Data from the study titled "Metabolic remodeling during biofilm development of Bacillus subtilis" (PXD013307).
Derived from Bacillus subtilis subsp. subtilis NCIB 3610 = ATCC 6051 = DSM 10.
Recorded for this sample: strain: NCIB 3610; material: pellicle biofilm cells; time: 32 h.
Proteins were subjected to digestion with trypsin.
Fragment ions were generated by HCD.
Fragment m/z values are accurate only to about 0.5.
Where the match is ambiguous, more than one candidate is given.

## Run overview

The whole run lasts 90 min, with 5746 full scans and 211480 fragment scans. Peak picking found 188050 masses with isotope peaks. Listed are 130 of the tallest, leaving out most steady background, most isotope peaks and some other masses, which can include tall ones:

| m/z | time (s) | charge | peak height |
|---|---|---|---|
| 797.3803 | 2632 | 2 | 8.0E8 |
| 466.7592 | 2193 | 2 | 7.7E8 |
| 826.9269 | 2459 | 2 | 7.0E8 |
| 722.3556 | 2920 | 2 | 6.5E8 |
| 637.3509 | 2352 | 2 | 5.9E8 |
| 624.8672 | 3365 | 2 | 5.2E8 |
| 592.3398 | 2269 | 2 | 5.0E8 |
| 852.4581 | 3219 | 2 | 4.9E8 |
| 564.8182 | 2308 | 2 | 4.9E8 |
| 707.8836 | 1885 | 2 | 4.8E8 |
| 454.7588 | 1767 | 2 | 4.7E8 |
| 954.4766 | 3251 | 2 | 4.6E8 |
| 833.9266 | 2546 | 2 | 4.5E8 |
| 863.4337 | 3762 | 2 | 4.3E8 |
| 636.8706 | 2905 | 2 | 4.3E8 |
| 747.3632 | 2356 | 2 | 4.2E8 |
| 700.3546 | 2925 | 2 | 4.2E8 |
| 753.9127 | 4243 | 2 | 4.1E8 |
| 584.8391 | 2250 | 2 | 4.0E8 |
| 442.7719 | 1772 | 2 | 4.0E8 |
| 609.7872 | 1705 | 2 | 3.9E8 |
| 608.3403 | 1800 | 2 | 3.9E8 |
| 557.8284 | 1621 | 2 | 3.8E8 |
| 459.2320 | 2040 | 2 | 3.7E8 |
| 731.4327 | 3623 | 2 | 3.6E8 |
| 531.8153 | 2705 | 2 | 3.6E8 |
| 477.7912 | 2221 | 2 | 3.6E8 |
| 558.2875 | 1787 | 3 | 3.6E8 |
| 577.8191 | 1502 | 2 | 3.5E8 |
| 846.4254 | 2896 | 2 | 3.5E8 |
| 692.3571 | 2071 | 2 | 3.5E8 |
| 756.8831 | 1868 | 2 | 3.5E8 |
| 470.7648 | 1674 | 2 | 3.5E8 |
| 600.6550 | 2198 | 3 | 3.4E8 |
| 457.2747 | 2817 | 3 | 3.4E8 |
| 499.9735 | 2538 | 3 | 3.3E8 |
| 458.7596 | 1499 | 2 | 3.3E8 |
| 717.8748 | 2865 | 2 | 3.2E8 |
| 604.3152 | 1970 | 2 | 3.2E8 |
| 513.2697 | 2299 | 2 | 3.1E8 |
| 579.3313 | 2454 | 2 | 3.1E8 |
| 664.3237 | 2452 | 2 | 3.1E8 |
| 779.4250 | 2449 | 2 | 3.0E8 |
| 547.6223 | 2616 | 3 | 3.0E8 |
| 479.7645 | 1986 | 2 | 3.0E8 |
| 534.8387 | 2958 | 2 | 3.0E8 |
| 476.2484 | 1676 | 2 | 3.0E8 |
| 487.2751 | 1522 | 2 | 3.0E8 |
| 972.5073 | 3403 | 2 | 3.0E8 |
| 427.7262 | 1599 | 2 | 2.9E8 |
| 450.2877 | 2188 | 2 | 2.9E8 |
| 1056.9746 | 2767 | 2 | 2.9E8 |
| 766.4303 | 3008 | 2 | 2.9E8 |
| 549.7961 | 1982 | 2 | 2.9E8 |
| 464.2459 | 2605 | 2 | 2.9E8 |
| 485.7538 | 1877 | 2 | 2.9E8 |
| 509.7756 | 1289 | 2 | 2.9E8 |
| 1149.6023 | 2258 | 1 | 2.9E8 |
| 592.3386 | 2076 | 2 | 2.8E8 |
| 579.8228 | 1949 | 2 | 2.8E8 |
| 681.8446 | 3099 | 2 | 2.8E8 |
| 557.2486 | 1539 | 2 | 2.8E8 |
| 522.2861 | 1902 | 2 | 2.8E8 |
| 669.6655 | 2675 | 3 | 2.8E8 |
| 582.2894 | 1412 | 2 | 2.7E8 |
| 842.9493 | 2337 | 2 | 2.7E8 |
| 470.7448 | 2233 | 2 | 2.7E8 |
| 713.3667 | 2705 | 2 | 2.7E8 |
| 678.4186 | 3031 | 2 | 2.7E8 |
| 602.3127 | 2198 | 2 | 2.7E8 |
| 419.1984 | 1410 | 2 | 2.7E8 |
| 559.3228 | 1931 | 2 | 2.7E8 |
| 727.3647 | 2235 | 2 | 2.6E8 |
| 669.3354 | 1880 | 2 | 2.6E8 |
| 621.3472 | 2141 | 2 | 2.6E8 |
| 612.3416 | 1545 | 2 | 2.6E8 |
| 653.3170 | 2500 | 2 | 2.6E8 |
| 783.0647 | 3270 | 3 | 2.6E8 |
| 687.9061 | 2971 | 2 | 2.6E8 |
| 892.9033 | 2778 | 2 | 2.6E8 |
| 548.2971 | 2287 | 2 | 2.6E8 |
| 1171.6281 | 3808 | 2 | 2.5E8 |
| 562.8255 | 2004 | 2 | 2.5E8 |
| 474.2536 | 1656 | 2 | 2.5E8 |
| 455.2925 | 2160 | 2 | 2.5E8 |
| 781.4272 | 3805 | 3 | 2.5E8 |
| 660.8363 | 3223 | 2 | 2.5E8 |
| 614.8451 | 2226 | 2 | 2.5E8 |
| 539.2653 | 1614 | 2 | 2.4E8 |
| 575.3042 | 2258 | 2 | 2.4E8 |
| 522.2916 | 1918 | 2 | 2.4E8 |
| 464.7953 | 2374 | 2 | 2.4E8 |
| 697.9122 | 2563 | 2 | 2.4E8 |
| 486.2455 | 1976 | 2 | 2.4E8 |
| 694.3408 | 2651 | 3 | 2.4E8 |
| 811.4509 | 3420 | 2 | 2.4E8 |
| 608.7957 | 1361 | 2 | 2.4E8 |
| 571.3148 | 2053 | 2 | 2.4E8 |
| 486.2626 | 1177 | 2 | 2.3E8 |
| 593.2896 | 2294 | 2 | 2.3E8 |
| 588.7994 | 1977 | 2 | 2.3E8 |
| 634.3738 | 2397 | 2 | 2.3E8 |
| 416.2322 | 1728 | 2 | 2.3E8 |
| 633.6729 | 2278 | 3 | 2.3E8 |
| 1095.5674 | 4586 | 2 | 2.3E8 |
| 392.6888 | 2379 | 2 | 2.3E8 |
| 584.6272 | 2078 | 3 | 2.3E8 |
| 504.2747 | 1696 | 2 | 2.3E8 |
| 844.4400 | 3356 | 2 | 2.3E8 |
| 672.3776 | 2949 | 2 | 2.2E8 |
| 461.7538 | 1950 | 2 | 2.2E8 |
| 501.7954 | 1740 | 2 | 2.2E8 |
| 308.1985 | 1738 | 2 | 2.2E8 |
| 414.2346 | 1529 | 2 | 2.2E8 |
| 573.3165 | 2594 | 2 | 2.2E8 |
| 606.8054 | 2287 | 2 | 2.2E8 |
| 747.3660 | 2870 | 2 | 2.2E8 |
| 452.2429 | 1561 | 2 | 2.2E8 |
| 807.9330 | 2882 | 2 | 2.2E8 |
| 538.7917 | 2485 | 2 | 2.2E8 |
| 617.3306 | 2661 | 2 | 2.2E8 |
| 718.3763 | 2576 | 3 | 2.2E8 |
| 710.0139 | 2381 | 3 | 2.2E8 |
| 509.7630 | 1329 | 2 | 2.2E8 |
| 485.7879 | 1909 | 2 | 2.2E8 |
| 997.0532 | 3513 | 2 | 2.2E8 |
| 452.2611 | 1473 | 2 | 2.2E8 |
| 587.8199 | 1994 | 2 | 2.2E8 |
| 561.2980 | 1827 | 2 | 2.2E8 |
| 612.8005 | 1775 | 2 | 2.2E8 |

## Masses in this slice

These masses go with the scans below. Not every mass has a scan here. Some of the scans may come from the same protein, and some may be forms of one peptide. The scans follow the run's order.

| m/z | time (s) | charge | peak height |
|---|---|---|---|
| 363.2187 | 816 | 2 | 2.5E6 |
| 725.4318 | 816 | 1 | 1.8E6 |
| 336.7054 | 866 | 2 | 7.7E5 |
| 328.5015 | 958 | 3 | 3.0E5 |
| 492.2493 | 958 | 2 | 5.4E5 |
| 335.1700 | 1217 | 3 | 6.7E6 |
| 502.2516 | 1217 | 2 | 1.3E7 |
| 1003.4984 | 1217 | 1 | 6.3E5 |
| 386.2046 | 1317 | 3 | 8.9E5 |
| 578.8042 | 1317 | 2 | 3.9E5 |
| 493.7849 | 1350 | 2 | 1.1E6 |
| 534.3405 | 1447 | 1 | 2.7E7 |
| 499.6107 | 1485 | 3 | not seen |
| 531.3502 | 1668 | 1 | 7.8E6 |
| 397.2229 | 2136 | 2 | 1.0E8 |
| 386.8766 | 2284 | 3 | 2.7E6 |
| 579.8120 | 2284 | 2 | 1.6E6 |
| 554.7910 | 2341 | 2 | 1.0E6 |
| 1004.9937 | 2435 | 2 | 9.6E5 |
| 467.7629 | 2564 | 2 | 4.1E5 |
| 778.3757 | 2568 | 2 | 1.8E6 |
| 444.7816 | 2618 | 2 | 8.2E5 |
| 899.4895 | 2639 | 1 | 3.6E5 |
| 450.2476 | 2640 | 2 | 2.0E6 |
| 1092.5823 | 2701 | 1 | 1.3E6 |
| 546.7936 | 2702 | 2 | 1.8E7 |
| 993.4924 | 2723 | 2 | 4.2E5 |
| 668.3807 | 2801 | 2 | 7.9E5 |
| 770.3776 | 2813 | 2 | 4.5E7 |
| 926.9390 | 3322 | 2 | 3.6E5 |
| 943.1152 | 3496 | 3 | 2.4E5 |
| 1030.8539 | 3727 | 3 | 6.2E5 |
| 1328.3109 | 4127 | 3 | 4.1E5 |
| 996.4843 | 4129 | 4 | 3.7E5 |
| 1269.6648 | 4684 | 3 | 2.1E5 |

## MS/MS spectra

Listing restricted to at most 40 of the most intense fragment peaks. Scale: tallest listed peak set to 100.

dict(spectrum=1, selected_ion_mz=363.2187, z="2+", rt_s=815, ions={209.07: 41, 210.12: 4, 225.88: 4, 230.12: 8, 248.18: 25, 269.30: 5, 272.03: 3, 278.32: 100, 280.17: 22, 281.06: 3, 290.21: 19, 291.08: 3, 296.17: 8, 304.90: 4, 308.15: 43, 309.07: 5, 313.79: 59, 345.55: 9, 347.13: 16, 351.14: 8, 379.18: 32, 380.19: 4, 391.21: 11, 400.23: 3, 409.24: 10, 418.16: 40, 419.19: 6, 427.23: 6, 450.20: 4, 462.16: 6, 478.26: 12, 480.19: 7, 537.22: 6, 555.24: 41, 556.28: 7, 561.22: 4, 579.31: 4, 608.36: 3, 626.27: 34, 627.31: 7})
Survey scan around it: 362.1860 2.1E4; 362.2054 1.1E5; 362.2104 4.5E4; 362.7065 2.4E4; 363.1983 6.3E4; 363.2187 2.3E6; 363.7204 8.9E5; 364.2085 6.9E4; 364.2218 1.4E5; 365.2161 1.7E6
Candidates:
* VAHAVTK: almost certain
From: Uncharacterized protein YneT (yneT, Q45065)
Marked peaks: y2 = 248.18; y3 = 347.13; y4 = 418.16; y5 = 555.24; y5^2 = 278.32; y6 = 626.27; y6^2 = 313.79; b3 = 308.15; b4 = 379.18; b5 = 478.26; b6 = 579.31; y2-H2O = 230.12; y4-H2O = 400.23; y5-H2O = 537.22; y6-H2O = 608.36; b6-H2O = 561.22; a3 = 280.17; a4 = 351.14; a5 = 450.20; b6^2 or b3-H2O = 290.21; b4+i = 380.19; y4+i = 419.19; y5+i = 556.28; y6+i = 627.31

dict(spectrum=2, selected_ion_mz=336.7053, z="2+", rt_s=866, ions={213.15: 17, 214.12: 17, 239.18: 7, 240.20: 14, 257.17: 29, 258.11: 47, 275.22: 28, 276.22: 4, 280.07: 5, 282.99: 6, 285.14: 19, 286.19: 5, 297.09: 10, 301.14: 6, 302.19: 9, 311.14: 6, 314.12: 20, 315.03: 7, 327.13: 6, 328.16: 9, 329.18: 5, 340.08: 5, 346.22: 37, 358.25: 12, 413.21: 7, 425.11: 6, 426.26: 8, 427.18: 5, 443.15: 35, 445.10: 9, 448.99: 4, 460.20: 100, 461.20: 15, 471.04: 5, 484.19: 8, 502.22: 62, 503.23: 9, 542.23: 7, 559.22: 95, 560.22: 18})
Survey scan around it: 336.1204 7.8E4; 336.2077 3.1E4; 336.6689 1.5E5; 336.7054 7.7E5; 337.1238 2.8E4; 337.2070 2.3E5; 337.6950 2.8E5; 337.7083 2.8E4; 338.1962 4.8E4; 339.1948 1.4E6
Candidates:
* LVNAAGK: more likely than not
From: Uncharacterized protein YhzD (yhzD, C0H3Y1), if the peptide is right
Marked peaks: y3 = 275.22; y4 = 346.22; y5 = 460.20; y6 = 559.22; b2 = 213.15; b3 = 327.13; y3-H2O = 257.17; y3-NH3 = 258.11; y6-NH3 = 542.23; y5+i = 461.20; y6+i = 560.22

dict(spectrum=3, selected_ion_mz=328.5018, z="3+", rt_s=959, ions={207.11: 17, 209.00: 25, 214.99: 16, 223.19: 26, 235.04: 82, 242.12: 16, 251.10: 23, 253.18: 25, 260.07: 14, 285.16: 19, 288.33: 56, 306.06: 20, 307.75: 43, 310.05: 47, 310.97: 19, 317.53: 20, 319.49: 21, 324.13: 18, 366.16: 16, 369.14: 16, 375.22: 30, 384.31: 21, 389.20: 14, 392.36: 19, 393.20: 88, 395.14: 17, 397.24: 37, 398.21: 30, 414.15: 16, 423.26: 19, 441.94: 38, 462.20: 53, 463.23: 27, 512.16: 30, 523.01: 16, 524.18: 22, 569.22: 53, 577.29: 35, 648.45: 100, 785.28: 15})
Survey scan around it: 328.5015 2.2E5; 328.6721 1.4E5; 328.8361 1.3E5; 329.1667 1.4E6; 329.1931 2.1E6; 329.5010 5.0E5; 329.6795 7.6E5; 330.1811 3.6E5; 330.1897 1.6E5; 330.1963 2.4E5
Candidates:
* TPHADSSIR: almost certain
From: Xylulose kinase (xylB, P39211)
Marked peaks: y2 = 288.33; y3 = 375.22; y4 = 462.20; y5 = 577.29; y6 = 648.45; y7 = 785.28; y7^2 = 393.20; y8^2 = 441.94; b4-H2O = 389.20

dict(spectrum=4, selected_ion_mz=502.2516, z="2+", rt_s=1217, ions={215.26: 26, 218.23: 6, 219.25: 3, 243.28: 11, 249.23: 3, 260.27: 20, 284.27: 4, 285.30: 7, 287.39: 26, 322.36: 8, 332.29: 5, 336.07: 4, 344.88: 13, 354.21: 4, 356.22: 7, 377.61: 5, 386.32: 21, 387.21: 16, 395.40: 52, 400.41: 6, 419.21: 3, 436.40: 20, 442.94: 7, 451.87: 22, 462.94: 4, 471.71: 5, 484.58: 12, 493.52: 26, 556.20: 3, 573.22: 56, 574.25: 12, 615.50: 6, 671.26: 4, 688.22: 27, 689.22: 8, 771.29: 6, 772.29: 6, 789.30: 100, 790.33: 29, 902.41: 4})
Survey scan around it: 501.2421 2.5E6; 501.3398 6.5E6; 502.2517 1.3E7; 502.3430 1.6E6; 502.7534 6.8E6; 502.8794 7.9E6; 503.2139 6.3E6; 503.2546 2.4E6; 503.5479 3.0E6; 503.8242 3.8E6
Candidates:
* TLTDHNFR: almost certain
From: Cyclic di-AMP receptor A (darA, P37538)
Marked peaks: y2 = 322.36; y3 = 436.40; y4 = 573.22; y4^2 = 287.39; y5 = 688.22; y5^2 = 344.88; y6 = 789.30; y6^2 = 395.40; y7 = 902.41; y7^2 = 451.87; b2 = 215.26; y3-NH3 = 419.21; y4-NH3 = 556.20; y5-NH3 = 671.26; y6-H2O = 771.29; y6-H2O^2 = 386.32; prec-H2O^2 = 493.52; y4+i = 574.25; y5+i = 689.22; y6+i = 790.33

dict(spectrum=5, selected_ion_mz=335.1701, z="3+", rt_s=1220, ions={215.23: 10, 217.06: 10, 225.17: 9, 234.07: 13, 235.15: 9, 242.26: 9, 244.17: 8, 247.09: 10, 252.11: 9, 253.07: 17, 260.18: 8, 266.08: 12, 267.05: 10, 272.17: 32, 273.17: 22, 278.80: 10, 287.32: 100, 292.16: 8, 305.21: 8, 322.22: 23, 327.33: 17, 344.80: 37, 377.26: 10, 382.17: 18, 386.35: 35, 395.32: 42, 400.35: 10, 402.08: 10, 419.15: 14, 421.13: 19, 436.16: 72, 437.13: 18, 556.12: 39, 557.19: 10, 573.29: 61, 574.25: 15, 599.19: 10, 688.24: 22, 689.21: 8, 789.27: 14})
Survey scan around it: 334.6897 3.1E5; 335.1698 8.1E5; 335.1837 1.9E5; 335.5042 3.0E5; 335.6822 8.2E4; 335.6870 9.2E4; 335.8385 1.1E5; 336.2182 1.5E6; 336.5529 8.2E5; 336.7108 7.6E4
The same neutral mass as scan 4, in a different charge state and at about the same time. Recurring here: scan 4's y2, y3, y4, y4^2, y5, y5^2, y6 and y6^2.
Candidates:
* TLTDHNFR: almost certain
From: Cyclic di-AMP receptor A (darA, P37538)
Marked peaks: y2 = 322.22; y3 = 436.16; y4 = 573.29; y4^2 = 287.32; y5 = 688.24; y5^2 = 344.80; y6 = 789.27; y6^2 = 395.32; b2 = 215.23; y2-NH3 = 305.21; y3-NH3 = 419.15; y3+i = 437.13; y4+i = 574.25; y5+i = 689.21

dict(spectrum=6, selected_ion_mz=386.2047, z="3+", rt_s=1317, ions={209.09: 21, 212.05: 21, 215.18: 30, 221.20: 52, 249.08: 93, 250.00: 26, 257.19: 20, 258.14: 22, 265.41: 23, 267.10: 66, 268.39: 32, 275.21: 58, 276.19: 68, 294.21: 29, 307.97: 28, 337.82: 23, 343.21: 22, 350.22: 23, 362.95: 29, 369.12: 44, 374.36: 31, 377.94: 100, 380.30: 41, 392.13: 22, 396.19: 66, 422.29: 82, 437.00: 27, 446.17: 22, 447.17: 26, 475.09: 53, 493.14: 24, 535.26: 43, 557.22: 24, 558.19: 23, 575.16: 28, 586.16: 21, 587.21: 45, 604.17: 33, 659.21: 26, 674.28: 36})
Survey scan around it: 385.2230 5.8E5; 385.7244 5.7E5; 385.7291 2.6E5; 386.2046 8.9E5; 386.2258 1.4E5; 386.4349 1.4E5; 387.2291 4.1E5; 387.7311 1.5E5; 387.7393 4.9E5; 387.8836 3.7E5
Candidates:
* EHEPELFKK: almost certain
From: Xylulose kinase (xylB, P39211)
Marked peaks: y2 = 275.21; y3 = 422.29; y4 = 535.26; y4^2 = 268.39; b2 = 267.10; b3 = 396.19; b4 = 493.14; y2-H2O = 257.19; y2-NH3 = 258.14; b2-H2O = 249.08; prec-H2O^3 = 380.30

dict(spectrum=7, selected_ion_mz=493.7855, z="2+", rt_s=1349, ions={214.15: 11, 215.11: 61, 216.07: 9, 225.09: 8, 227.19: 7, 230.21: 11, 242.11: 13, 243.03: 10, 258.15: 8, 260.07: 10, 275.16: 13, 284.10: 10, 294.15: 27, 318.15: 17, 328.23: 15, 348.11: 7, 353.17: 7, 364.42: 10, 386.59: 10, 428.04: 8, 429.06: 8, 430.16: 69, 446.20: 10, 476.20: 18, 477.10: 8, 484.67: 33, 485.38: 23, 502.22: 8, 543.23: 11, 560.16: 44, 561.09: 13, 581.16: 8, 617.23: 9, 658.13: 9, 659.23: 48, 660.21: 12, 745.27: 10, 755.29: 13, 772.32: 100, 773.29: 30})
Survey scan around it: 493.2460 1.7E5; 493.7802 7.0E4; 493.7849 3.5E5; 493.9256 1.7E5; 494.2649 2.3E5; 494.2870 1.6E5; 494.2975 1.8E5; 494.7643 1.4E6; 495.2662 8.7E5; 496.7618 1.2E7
Candidates:
* TILVNQNGK: almost certain
From: Xylulose kinase (xylB, P39211)
Marked peaks: y3 = 318.15; y4 = 446.20; y5 = 560.16; y6 = 659.23; y7 = 772.32; b2 = 215.11; b3 = 328.23; y4-H2O = 428.04; y5-NH3 = 543.23; y7-NH3 or a7 = 755.29; prec-H2O^2 = 484.67; y5+i = 561.09; y6+i = 660.21; y7+i = 773.29

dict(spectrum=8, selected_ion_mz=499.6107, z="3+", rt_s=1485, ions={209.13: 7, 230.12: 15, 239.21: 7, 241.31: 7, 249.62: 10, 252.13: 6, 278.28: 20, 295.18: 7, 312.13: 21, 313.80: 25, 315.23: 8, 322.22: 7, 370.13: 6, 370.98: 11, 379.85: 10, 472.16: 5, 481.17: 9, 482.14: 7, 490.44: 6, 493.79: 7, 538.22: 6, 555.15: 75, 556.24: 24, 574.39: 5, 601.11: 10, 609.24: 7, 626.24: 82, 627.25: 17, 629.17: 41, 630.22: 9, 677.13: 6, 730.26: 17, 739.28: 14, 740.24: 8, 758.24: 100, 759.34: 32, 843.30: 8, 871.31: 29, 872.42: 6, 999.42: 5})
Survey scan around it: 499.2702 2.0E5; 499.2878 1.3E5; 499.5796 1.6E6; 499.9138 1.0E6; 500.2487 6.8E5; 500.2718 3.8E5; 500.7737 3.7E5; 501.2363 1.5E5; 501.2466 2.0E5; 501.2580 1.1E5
Candidates: unidentified

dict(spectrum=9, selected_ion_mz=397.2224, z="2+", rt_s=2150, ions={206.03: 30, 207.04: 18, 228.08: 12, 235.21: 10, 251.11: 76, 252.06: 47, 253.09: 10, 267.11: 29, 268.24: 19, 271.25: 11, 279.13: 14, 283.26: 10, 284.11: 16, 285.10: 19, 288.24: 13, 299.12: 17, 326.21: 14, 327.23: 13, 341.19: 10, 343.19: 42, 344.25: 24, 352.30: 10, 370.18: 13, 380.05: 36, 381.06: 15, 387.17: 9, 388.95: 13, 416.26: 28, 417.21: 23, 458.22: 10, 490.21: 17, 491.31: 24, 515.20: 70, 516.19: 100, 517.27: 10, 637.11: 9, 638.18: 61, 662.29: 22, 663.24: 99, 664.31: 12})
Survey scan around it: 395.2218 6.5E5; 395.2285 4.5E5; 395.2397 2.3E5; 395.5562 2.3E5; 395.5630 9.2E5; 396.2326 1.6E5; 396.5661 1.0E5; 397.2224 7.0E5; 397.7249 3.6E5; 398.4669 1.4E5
Candidates: no reliable match

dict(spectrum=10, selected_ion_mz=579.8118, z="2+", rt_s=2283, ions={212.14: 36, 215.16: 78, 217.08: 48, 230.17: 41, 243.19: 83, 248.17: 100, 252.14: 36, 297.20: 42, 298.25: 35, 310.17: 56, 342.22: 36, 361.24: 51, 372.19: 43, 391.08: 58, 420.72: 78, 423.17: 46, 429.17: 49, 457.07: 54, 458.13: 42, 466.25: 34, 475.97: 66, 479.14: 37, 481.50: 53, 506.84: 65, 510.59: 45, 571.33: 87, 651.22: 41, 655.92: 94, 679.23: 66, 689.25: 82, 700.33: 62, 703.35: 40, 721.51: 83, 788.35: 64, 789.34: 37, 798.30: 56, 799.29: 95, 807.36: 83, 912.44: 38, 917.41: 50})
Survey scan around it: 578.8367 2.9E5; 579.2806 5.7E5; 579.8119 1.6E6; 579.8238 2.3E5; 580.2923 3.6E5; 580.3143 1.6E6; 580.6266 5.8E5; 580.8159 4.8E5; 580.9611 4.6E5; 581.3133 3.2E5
Candidates:
* FGDHLLDITK: almost certain
From: Xylulose kinase (xylB, P39211)
Marked peaks: y2 = 248.17; y3 = 361.24; b4 = 457.07; b7 = 798.30

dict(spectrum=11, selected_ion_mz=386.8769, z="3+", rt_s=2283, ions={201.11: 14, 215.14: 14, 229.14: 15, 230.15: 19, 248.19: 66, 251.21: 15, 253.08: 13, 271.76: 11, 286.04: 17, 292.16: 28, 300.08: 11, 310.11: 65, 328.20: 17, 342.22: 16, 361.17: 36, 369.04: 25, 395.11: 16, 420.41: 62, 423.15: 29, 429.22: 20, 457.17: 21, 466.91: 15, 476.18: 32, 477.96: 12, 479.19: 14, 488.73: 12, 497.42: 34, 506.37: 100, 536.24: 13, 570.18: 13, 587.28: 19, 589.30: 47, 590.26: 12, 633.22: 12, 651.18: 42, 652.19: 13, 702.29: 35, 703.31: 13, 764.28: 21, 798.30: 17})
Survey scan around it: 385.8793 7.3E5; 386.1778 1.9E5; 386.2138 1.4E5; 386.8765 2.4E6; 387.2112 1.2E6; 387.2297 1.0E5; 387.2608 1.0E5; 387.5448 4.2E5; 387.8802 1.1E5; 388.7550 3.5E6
Same neutral mass as scan 10, at another charge and at about the same time. The peaks in common include scan 10's b4, b7, y2 and y3.
Candidates:
* FGDHLLDITK: almost certain
From: Xylulose kinase (xylB, P39211)
Marked peaks: y2 = 248.19; y3 = 361.17; y4 = 476.18; y5 = 589.30; y6 = 702.29; y7^2 = 420.41; y8^2 = 477.96; y9^2 = 506.37; b4 = 457.17; b4^2 = 229.14; b5 = 570.18; b6^2 = 342.22; b7 = 798.30; a3 = 292.16; b5^2 or y5-H2O^2 = 286.04; y5+i = 590.26; y6+i = 703.31

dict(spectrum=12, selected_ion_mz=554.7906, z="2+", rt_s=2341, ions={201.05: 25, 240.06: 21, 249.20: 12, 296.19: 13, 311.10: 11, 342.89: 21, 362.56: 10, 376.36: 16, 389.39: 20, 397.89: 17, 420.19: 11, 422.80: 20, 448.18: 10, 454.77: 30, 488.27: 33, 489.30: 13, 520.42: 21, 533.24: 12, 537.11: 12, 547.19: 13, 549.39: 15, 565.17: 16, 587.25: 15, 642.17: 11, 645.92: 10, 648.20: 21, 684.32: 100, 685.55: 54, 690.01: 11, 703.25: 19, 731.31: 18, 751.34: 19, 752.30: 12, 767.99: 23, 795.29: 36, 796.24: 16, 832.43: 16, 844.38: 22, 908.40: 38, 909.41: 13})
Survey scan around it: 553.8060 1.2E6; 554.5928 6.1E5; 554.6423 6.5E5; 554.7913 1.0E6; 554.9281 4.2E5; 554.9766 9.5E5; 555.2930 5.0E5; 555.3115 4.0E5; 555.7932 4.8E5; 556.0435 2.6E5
Candidates:
* TVIM(ox)DLC(cam)IK: almost certain
From: Uncharacterized protein YneT (yneT, Q45065)
Marked peaks: y3 = 420.19; y4 = 533.24; y5 = 648.20; y6 = 795.29; y7 = 908.40; y7^2 = 454.77; b2 = 201.05; b3-H2O = 296.19; y6+i = 796.24; y7+i = 909.41

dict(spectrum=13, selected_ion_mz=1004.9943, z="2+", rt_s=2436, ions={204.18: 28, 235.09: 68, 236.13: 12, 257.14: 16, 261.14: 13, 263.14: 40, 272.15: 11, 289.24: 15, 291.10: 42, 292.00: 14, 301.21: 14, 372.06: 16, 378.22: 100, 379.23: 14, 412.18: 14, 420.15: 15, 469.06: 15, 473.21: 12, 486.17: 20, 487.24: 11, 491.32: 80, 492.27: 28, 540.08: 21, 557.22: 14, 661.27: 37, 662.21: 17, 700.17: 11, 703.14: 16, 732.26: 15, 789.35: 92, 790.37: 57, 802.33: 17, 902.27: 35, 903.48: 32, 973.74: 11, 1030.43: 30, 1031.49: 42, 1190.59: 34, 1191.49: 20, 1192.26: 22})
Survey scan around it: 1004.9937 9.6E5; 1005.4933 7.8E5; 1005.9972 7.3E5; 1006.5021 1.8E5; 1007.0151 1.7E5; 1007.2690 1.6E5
Candidates:
* VYAGGADNAC(cam)GAIGAGILSSGK: almost certain
From: Xylulose kinase (xylB, P39211)
Marked peaks: y2 = 204.18; y3 = 291.10; y4 = 378.22; y5 = 491.32; y7 = 661.27; y8 = 732.26; y9 = 789.35; y10 = 902.27; y11 = 973.74; y12 = 1030.43; y13 = 1190.59; b2 = 263.14; y5-H2O = 473.21; b9-NH3 = 802.33; a2 = 235.09; a5 = 420.15; y4+i = 379.23; y5+i = 492.27; y7+i = 662.21; y9+i = 790.37; y13+i = 1191.49

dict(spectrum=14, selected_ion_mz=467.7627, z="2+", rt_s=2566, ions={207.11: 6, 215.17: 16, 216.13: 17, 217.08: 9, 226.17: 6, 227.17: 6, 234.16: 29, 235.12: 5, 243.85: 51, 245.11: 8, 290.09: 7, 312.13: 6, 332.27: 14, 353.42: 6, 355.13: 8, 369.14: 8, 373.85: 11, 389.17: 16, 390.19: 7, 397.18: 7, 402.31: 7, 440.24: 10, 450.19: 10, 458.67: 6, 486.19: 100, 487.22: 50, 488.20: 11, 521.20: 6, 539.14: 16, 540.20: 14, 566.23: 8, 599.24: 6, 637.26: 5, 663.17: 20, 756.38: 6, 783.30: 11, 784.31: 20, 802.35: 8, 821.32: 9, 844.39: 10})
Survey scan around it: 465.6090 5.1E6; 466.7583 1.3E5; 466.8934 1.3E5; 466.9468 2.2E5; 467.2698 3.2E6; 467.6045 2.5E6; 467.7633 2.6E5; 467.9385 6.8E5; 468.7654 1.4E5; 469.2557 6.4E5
Candidates:
* IGTPFMLR: about even
From: Uncharacterized protein YugN (yugN, O05246), if the peptide is right
Marked peaks: y4 = 566.23; y5 = 663.17; y5^2 = 332.27; y7 = 821.32; b4 = 369.14; y6-H2O^2 = 373.85; a3 = 243.85; prec-H2O^2 = 458.67

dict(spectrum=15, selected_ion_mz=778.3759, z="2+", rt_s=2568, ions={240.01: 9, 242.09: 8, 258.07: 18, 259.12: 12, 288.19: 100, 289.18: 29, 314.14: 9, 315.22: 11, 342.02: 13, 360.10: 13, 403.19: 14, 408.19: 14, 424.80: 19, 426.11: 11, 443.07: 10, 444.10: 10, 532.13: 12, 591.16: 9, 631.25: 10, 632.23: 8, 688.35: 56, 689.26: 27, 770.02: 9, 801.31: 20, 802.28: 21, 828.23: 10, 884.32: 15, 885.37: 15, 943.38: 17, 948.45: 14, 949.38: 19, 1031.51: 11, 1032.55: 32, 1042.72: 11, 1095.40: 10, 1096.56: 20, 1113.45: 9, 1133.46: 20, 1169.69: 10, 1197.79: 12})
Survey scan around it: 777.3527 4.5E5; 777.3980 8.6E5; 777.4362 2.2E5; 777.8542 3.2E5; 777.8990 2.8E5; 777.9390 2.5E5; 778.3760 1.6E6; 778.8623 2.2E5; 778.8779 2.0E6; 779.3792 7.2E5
Candidates:
* SGNTTFM(ox)IGVEDIR: almost certain
From: Cyclic di-AMP receptor A (darA, P37538)
Marked peaks: y2 = 288.19; y3 = 403.19; y4 = 532.13; y5 = 631.25; y6 = 688.35; y7 = 801.31; y8 = 948.45; y9 = 1095.40; b4 = 360.10; b3-NH3 = 242.09; b4-H2O = 342.02; b5-H2O = 443.07; b5-NH3 = 444.10; b6-NH3 = 591.16; y6+i = 689.26

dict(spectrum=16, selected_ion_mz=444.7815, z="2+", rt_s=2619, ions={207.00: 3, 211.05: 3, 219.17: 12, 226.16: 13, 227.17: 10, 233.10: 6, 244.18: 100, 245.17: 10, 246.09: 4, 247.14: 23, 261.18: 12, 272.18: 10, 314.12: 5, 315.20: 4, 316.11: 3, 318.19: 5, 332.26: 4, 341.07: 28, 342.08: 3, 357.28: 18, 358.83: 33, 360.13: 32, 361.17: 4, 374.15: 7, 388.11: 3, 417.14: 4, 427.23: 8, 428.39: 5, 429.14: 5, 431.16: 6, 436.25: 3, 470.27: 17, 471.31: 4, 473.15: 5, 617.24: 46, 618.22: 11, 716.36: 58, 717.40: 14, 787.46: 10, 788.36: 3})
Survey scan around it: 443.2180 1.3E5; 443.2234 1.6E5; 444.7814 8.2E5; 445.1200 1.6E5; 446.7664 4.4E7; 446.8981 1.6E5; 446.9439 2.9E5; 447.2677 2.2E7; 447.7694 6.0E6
Candidates:
* TAVFLLPK: almost certain
From: Xylulose kinase (xylB, P39211)
Marked peaks: y3 = 357.28; y4 = 470.27; y5 = 617.24; y6 = 716.36; y6^2 = 358.83; y7 = 787.46; b3 = 272.18; y2-H2O = 226.16; y2 or a3 = 244.18; y4+i = 471.31; y5+i = 618.22; y6+i = 717.40; y7+i = 788.36

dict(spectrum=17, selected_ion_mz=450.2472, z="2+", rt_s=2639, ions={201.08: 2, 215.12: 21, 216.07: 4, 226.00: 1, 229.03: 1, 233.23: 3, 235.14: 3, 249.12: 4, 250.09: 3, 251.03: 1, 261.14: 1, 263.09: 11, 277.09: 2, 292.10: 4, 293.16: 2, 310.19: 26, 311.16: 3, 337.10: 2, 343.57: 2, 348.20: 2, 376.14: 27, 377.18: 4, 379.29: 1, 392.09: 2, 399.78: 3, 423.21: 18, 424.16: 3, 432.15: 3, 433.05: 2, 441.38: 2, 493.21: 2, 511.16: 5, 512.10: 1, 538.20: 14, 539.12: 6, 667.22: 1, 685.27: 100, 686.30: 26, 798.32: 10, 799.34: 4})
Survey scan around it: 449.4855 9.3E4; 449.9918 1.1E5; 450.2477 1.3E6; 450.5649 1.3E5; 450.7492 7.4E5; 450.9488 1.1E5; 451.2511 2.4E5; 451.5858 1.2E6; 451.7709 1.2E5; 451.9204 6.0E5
Candidates:
* TLFDLYK: almost certain
From: Xylulose kinase (xylB, P39211)
Marked peaks: y2 = 310.19; y3 = 423.21; y4 = 538.20; y5 = 685.27; y6 = 798.32; y6^2 = 399.78; b2 = 215.12; y2-H2O = 292.10; y3+i = 424.16; y4+i = 539.12; y5+i = 686.30; y6+i = 799.34

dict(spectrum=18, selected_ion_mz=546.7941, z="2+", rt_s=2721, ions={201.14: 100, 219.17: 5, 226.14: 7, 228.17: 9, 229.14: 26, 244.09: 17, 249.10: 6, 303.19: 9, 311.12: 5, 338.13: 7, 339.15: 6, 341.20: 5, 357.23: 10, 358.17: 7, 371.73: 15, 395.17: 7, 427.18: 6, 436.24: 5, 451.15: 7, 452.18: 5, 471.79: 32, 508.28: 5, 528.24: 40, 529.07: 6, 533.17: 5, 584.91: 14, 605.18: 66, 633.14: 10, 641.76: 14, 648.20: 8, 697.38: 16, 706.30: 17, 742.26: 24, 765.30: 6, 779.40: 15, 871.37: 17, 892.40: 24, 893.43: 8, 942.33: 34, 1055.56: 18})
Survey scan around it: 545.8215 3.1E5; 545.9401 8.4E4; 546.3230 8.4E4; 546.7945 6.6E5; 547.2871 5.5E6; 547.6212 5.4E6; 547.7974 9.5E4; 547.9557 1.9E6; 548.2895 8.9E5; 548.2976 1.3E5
Compared with scan 12, this peptide measures about 15.99 Da lighter. Shared peaks include scan 12's b2, y4 and y5. Moved by the same mass: that scan's y6 to 779.40, y7 to 892.40.
Candidates:
* TVIMDLC(cam)IK: almost certain
From: Uncharacterized protein YneT (yneT, Q45065)
Marked peaks: y4 = 533.17; y5 = 648.20; y6 = 779.40; y7 = 892.40; b2 = 201.14; b4-H2O = 427.18; y7+i = 893.43

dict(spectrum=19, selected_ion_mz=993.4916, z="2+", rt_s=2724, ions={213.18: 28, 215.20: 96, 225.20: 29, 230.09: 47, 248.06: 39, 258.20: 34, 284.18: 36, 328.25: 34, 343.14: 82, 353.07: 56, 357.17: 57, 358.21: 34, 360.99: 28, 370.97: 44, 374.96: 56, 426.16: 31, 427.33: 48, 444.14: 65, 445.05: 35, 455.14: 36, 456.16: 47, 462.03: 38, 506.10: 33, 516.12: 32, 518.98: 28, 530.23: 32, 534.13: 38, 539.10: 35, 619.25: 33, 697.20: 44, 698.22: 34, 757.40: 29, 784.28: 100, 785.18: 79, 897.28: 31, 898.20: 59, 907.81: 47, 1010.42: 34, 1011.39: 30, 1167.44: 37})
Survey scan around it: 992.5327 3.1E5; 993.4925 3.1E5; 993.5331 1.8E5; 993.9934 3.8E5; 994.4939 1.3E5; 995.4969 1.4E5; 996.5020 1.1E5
Candidates:
* TLC(cam)SIGTSGVILSYEEEK: highly likely
From: Xylulose kinase (xylB, P39211)
Marked peaks: y4 = 534.13; y5 = 697.20; y6 = 784.28; y7 = 897.28; y8 = 1010.42; b2 = 215.20; b3 = 374.96; b4 = 462.03; b4-H2O = 444.14

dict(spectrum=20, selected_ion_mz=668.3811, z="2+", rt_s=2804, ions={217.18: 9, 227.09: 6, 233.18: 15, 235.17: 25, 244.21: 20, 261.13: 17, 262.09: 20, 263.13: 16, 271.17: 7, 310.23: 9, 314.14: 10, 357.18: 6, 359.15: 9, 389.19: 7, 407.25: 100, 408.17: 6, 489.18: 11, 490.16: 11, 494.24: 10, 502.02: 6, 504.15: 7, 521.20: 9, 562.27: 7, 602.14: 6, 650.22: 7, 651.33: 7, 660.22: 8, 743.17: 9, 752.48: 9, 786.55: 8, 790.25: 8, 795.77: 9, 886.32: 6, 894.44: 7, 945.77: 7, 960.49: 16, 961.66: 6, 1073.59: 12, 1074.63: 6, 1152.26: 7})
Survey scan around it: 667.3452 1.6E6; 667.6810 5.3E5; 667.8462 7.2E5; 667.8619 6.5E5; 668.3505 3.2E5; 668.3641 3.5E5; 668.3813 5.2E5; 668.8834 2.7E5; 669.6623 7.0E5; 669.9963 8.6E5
Candidates:
* YVIGIDLGTSAVK: about even
* YVIGIDIGTSAVK: about even
These differ only by I and L, which have the same mass.
From: Xylulose kinase (xylB, P39211)
Marked peaks (best match): y6 = 562.27; y8 = 790.25; y10 = 960.49; y11 = 1073.59; y9-NH3 = 886.32; a2 = 235.17; prec-NH3^2 = 660.22; y10+i = 961.66; y11+i = 1074.63

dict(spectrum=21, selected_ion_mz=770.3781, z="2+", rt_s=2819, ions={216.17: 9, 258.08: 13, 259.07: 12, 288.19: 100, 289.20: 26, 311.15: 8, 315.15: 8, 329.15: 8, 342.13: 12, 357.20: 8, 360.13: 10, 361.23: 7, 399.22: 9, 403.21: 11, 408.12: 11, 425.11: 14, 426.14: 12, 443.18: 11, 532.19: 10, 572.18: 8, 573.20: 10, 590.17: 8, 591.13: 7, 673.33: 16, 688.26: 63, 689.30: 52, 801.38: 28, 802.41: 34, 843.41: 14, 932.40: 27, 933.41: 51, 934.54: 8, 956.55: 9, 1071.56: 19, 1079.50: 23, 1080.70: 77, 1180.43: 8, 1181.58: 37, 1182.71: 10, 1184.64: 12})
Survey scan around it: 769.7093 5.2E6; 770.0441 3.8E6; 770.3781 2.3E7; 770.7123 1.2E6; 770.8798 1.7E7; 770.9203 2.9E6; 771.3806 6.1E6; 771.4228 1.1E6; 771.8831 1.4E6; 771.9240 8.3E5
Relative to scan 15, the neutral mass is about 16.00 Da lighter. Recurring here: scan 15's b4, y2, y3, y4, y6 and y7. Shifted by that mass: scan 15's y8 to 932.40, y9 to 1079.50.
Candidates:
* SGNTTFMIGVEDIR: almost certain
From: Cyclic di-AMP receptor A (darA, P37538)
Marked peaks: y2 = 288.19; y3 = 403.21; y4 = 532.19; y6 = 688.26; y7 = 801.38; y8 = 932.40; y9 = 1079.50; y10 = 1180.43; b3 = 259.07; b4 = 360.13; b4-H2O = 342.13; b5-H2O = 443.18; b6-H2O = 590.17

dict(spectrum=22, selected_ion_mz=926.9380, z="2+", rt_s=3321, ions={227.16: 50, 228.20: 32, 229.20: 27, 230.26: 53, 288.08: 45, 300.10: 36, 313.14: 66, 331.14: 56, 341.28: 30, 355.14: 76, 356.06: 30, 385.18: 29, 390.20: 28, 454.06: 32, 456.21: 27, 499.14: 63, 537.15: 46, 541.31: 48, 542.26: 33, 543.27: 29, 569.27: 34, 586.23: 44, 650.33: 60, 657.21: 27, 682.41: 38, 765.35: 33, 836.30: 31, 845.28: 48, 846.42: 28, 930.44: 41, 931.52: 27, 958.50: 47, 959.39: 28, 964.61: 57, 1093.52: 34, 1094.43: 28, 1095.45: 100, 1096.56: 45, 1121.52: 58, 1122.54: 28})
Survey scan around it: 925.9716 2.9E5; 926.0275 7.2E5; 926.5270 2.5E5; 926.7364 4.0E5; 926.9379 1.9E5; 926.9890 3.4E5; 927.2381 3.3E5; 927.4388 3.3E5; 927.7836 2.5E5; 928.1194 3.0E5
Candidates:
* NDTWLQMQADIFNTR: almost certain
From: Xylulose kinase (xylB, P39211)
Marked peaks: y3 = 390.20; y4 = 537.15; y5 = 650.33; y6 = 765.35; y7 = 836.30; y8 = 964.61; y9 = 1095.45; b3 = 331.14; b3-H2O = 313.14; b4-H2O = 499.14; y9+i = 1096.56

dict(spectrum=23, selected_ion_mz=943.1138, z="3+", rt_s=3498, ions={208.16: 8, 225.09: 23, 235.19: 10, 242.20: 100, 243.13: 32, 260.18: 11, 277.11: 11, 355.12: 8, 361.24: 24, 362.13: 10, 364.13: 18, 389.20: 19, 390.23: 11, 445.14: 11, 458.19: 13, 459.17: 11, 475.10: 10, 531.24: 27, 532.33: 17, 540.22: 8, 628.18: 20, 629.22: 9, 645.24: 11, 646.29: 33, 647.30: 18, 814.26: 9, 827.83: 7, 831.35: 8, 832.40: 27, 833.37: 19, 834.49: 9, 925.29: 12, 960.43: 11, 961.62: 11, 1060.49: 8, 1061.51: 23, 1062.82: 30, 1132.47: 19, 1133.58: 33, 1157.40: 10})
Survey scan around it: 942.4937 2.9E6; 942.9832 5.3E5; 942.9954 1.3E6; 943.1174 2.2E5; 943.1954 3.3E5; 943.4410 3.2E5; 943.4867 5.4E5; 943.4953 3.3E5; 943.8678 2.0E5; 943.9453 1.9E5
Candidates: none found

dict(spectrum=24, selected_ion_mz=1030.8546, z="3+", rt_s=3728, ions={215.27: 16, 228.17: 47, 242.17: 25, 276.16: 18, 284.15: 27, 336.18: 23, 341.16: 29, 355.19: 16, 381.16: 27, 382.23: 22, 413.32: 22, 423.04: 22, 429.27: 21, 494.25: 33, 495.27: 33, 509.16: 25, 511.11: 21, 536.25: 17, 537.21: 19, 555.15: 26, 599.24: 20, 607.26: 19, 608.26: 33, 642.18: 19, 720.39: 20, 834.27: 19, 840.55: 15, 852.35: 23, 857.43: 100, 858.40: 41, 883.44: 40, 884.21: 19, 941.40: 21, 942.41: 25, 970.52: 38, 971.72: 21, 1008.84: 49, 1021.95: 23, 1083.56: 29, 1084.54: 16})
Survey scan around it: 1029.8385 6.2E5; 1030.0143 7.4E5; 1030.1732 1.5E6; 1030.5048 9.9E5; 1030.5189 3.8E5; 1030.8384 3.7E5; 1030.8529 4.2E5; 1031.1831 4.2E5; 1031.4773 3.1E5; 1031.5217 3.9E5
Candidates: no peptide assigned

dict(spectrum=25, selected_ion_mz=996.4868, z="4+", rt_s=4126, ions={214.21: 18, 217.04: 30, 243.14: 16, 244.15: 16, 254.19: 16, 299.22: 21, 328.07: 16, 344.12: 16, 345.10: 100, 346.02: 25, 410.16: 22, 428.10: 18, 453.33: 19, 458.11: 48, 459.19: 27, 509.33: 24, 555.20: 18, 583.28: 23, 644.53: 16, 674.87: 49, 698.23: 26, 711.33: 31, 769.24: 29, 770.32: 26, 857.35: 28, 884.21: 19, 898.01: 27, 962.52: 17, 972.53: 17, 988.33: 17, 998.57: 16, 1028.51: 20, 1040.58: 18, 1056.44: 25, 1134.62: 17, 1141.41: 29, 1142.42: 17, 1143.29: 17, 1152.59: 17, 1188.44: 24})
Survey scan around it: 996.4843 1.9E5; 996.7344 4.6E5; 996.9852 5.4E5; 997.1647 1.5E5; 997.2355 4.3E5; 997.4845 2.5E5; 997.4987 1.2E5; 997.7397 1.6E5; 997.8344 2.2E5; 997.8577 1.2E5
Candidates:
* SEQLPGVAEEFLETDAPVFWAQQGLVNEEAYQM(ox)LK: highly likely
From: Uncharacterized protein YneT (yneT, Q45065)
Marked peaks: y5 = 698.23; y6 = 769.24; y9 = 1141.41; y16^2 = 962.52; b2 = 217.04; b3 = 345.10; b4 = 458.11; b5 = 555.20; b7 = 711.33; b10 = 1040.58; y2-NH3 = 243.14; b3-NH3 = 328.07; y9+i = 1142.42

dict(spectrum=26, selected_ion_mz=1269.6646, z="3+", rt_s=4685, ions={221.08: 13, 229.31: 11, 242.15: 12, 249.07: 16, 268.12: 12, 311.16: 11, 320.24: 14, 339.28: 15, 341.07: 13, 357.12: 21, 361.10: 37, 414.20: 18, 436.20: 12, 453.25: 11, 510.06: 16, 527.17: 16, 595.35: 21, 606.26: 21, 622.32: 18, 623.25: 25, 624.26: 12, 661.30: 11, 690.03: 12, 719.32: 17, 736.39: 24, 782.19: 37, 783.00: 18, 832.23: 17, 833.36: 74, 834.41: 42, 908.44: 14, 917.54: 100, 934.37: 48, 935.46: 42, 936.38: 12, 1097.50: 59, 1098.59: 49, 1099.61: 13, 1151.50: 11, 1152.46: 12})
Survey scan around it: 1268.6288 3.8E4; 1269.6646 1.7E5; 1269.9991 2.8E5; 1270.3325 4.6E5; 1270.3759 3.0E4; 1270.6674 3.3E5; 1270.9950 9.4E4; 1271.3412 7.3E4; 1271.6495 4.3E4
Candidates:
* TFAPNESFEQLLQGVEAIPIGANGLLYTPYLVGER: highly likely
From: Xylulose kinase (xylB, P39211)
Marked peaks: y3 = 361.10; y6 = 736.39; y7 = 833.36; y8 = 934.37; y9 = 1097.50; b2 = 249.07; b3 = 320.24; a2 = 221.08; y6-NH3 or a7 = 719.32; y17-NH3^2 or y17-H2O^2 = 908.44; b10 or y22^2 = 1151.50; y7+i = 834.41; y9+i = 1098.59

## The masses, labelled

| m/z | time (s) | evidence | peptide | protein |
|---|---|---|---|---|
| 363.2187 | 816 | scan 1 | VAHAVTK | yneT |
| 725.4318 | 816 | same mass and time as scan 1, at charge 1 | VAHAVTK | yneT |
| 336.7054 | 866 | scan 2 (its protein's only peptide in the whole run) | LVNAAGK (uncertain) | yhzD, if the peptide is right (rests on one peptide) |
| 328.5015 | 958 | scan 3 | TPHADSSIR | xylB |
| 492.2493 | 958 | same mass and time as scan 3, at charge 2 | TPHADSSIR | xylB |
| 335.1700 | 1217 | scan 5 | TLTDHNFR | darA |
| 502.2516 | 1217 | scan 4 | TLTDHNFR | darA |
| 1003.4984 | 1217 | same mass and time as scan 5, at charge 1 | TLTDHNFR | darA |
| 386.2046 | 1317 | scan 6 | EHEPELFKK | xylB |
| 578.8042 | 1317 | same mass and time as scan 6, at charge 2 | EHEPELFKK | xylB |
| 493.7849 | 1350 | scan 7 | TILVNQNGK | xylB |
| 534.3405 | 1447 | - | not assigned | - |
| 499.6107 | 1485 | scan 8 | not assigned | - |
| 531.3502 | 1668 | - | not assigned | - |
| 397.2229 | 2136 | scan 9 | not assigned | - |
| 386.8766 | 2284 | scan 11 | FGDHLLDITK | xylB |
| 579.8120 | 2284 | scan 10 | FGDHLLDITK | xylB |
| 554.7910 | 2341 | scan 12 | TVIM(ox)DLC(cam)IK | yneT |
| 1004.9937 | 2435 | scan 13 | VYAGGADNAC(cam)GAIGAGILSSGK | xylB |
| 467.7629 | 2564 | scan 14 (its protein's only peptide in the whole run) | IGTPFMLR (only a guess) | yugN, if the peptide is right (rests on one peptide) |
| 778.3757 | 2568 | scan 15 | SGNTTFM(ox)IGVEDIR | darA |
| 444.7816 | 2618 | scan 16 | TAVFLLPK | xylB |
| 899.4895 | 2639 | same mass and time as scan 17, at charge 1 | TLFDLYK | xylB |
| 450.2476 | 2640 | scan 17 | TLFDLYK | xylB |
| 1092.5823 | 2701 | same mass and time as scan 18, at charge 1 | TVIMDLC(cam)IK | yneT |
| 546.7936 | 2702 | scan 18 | TVIMDLC(cam)IK | yneT |
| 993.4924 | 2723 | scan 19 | TLC(cam)SIGTSGVILSYEEEK | xylB |
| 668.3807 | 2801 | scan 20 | YVIGIDLGTSAVK (I or L uncertain) | xylB |
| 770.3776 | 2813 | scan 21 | SGNTTFMIGVEDIR | darA |
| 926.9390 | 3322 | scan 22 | NDTWLQMQADIFNTR | xylB |
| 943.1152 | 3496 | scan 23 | not assigned | - |
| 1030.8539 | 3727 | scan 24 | not assigned | - |
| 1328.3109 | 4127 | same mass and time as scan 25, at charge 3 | SEQLPGVAEEFLETDAPVFWAQQGLVNEEAYQM(ox)LK | yneT |
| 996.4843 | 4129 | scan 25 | SEQLPGVAEEFLETDAPVFWAQQGLVNEEAYQM(ox)LK | yneT |
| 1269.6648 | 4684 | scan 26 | TFAPNESFEQLLQGVEAIPIGANGLLYTPYLVGER | xylB |

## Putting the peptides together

- Scans 1, 12, 18 and 25: 3 peptides of Uncharacterized protein YneT (yneT, Q45065). These scans cover residues 81-115 and 120-135 of its 135 residues.
- Scans 3, 6, 7, 10, 11, 13, 16, 17, 19, 20, 22 and 26: 11 peptides of Xylulose kinase (xylB, P39211). These scans cover residues 3-24, 116-125, 142-158, 233-272, 310-353, 406-420 and 474-480 of its 499 residues.
- Scans 4, 5, 15 and 21: 2 peptides of Cyclic di-AMP receptor A (darA, P37538). These scans cover residues 19-26 and 39-52 of its 109 residues.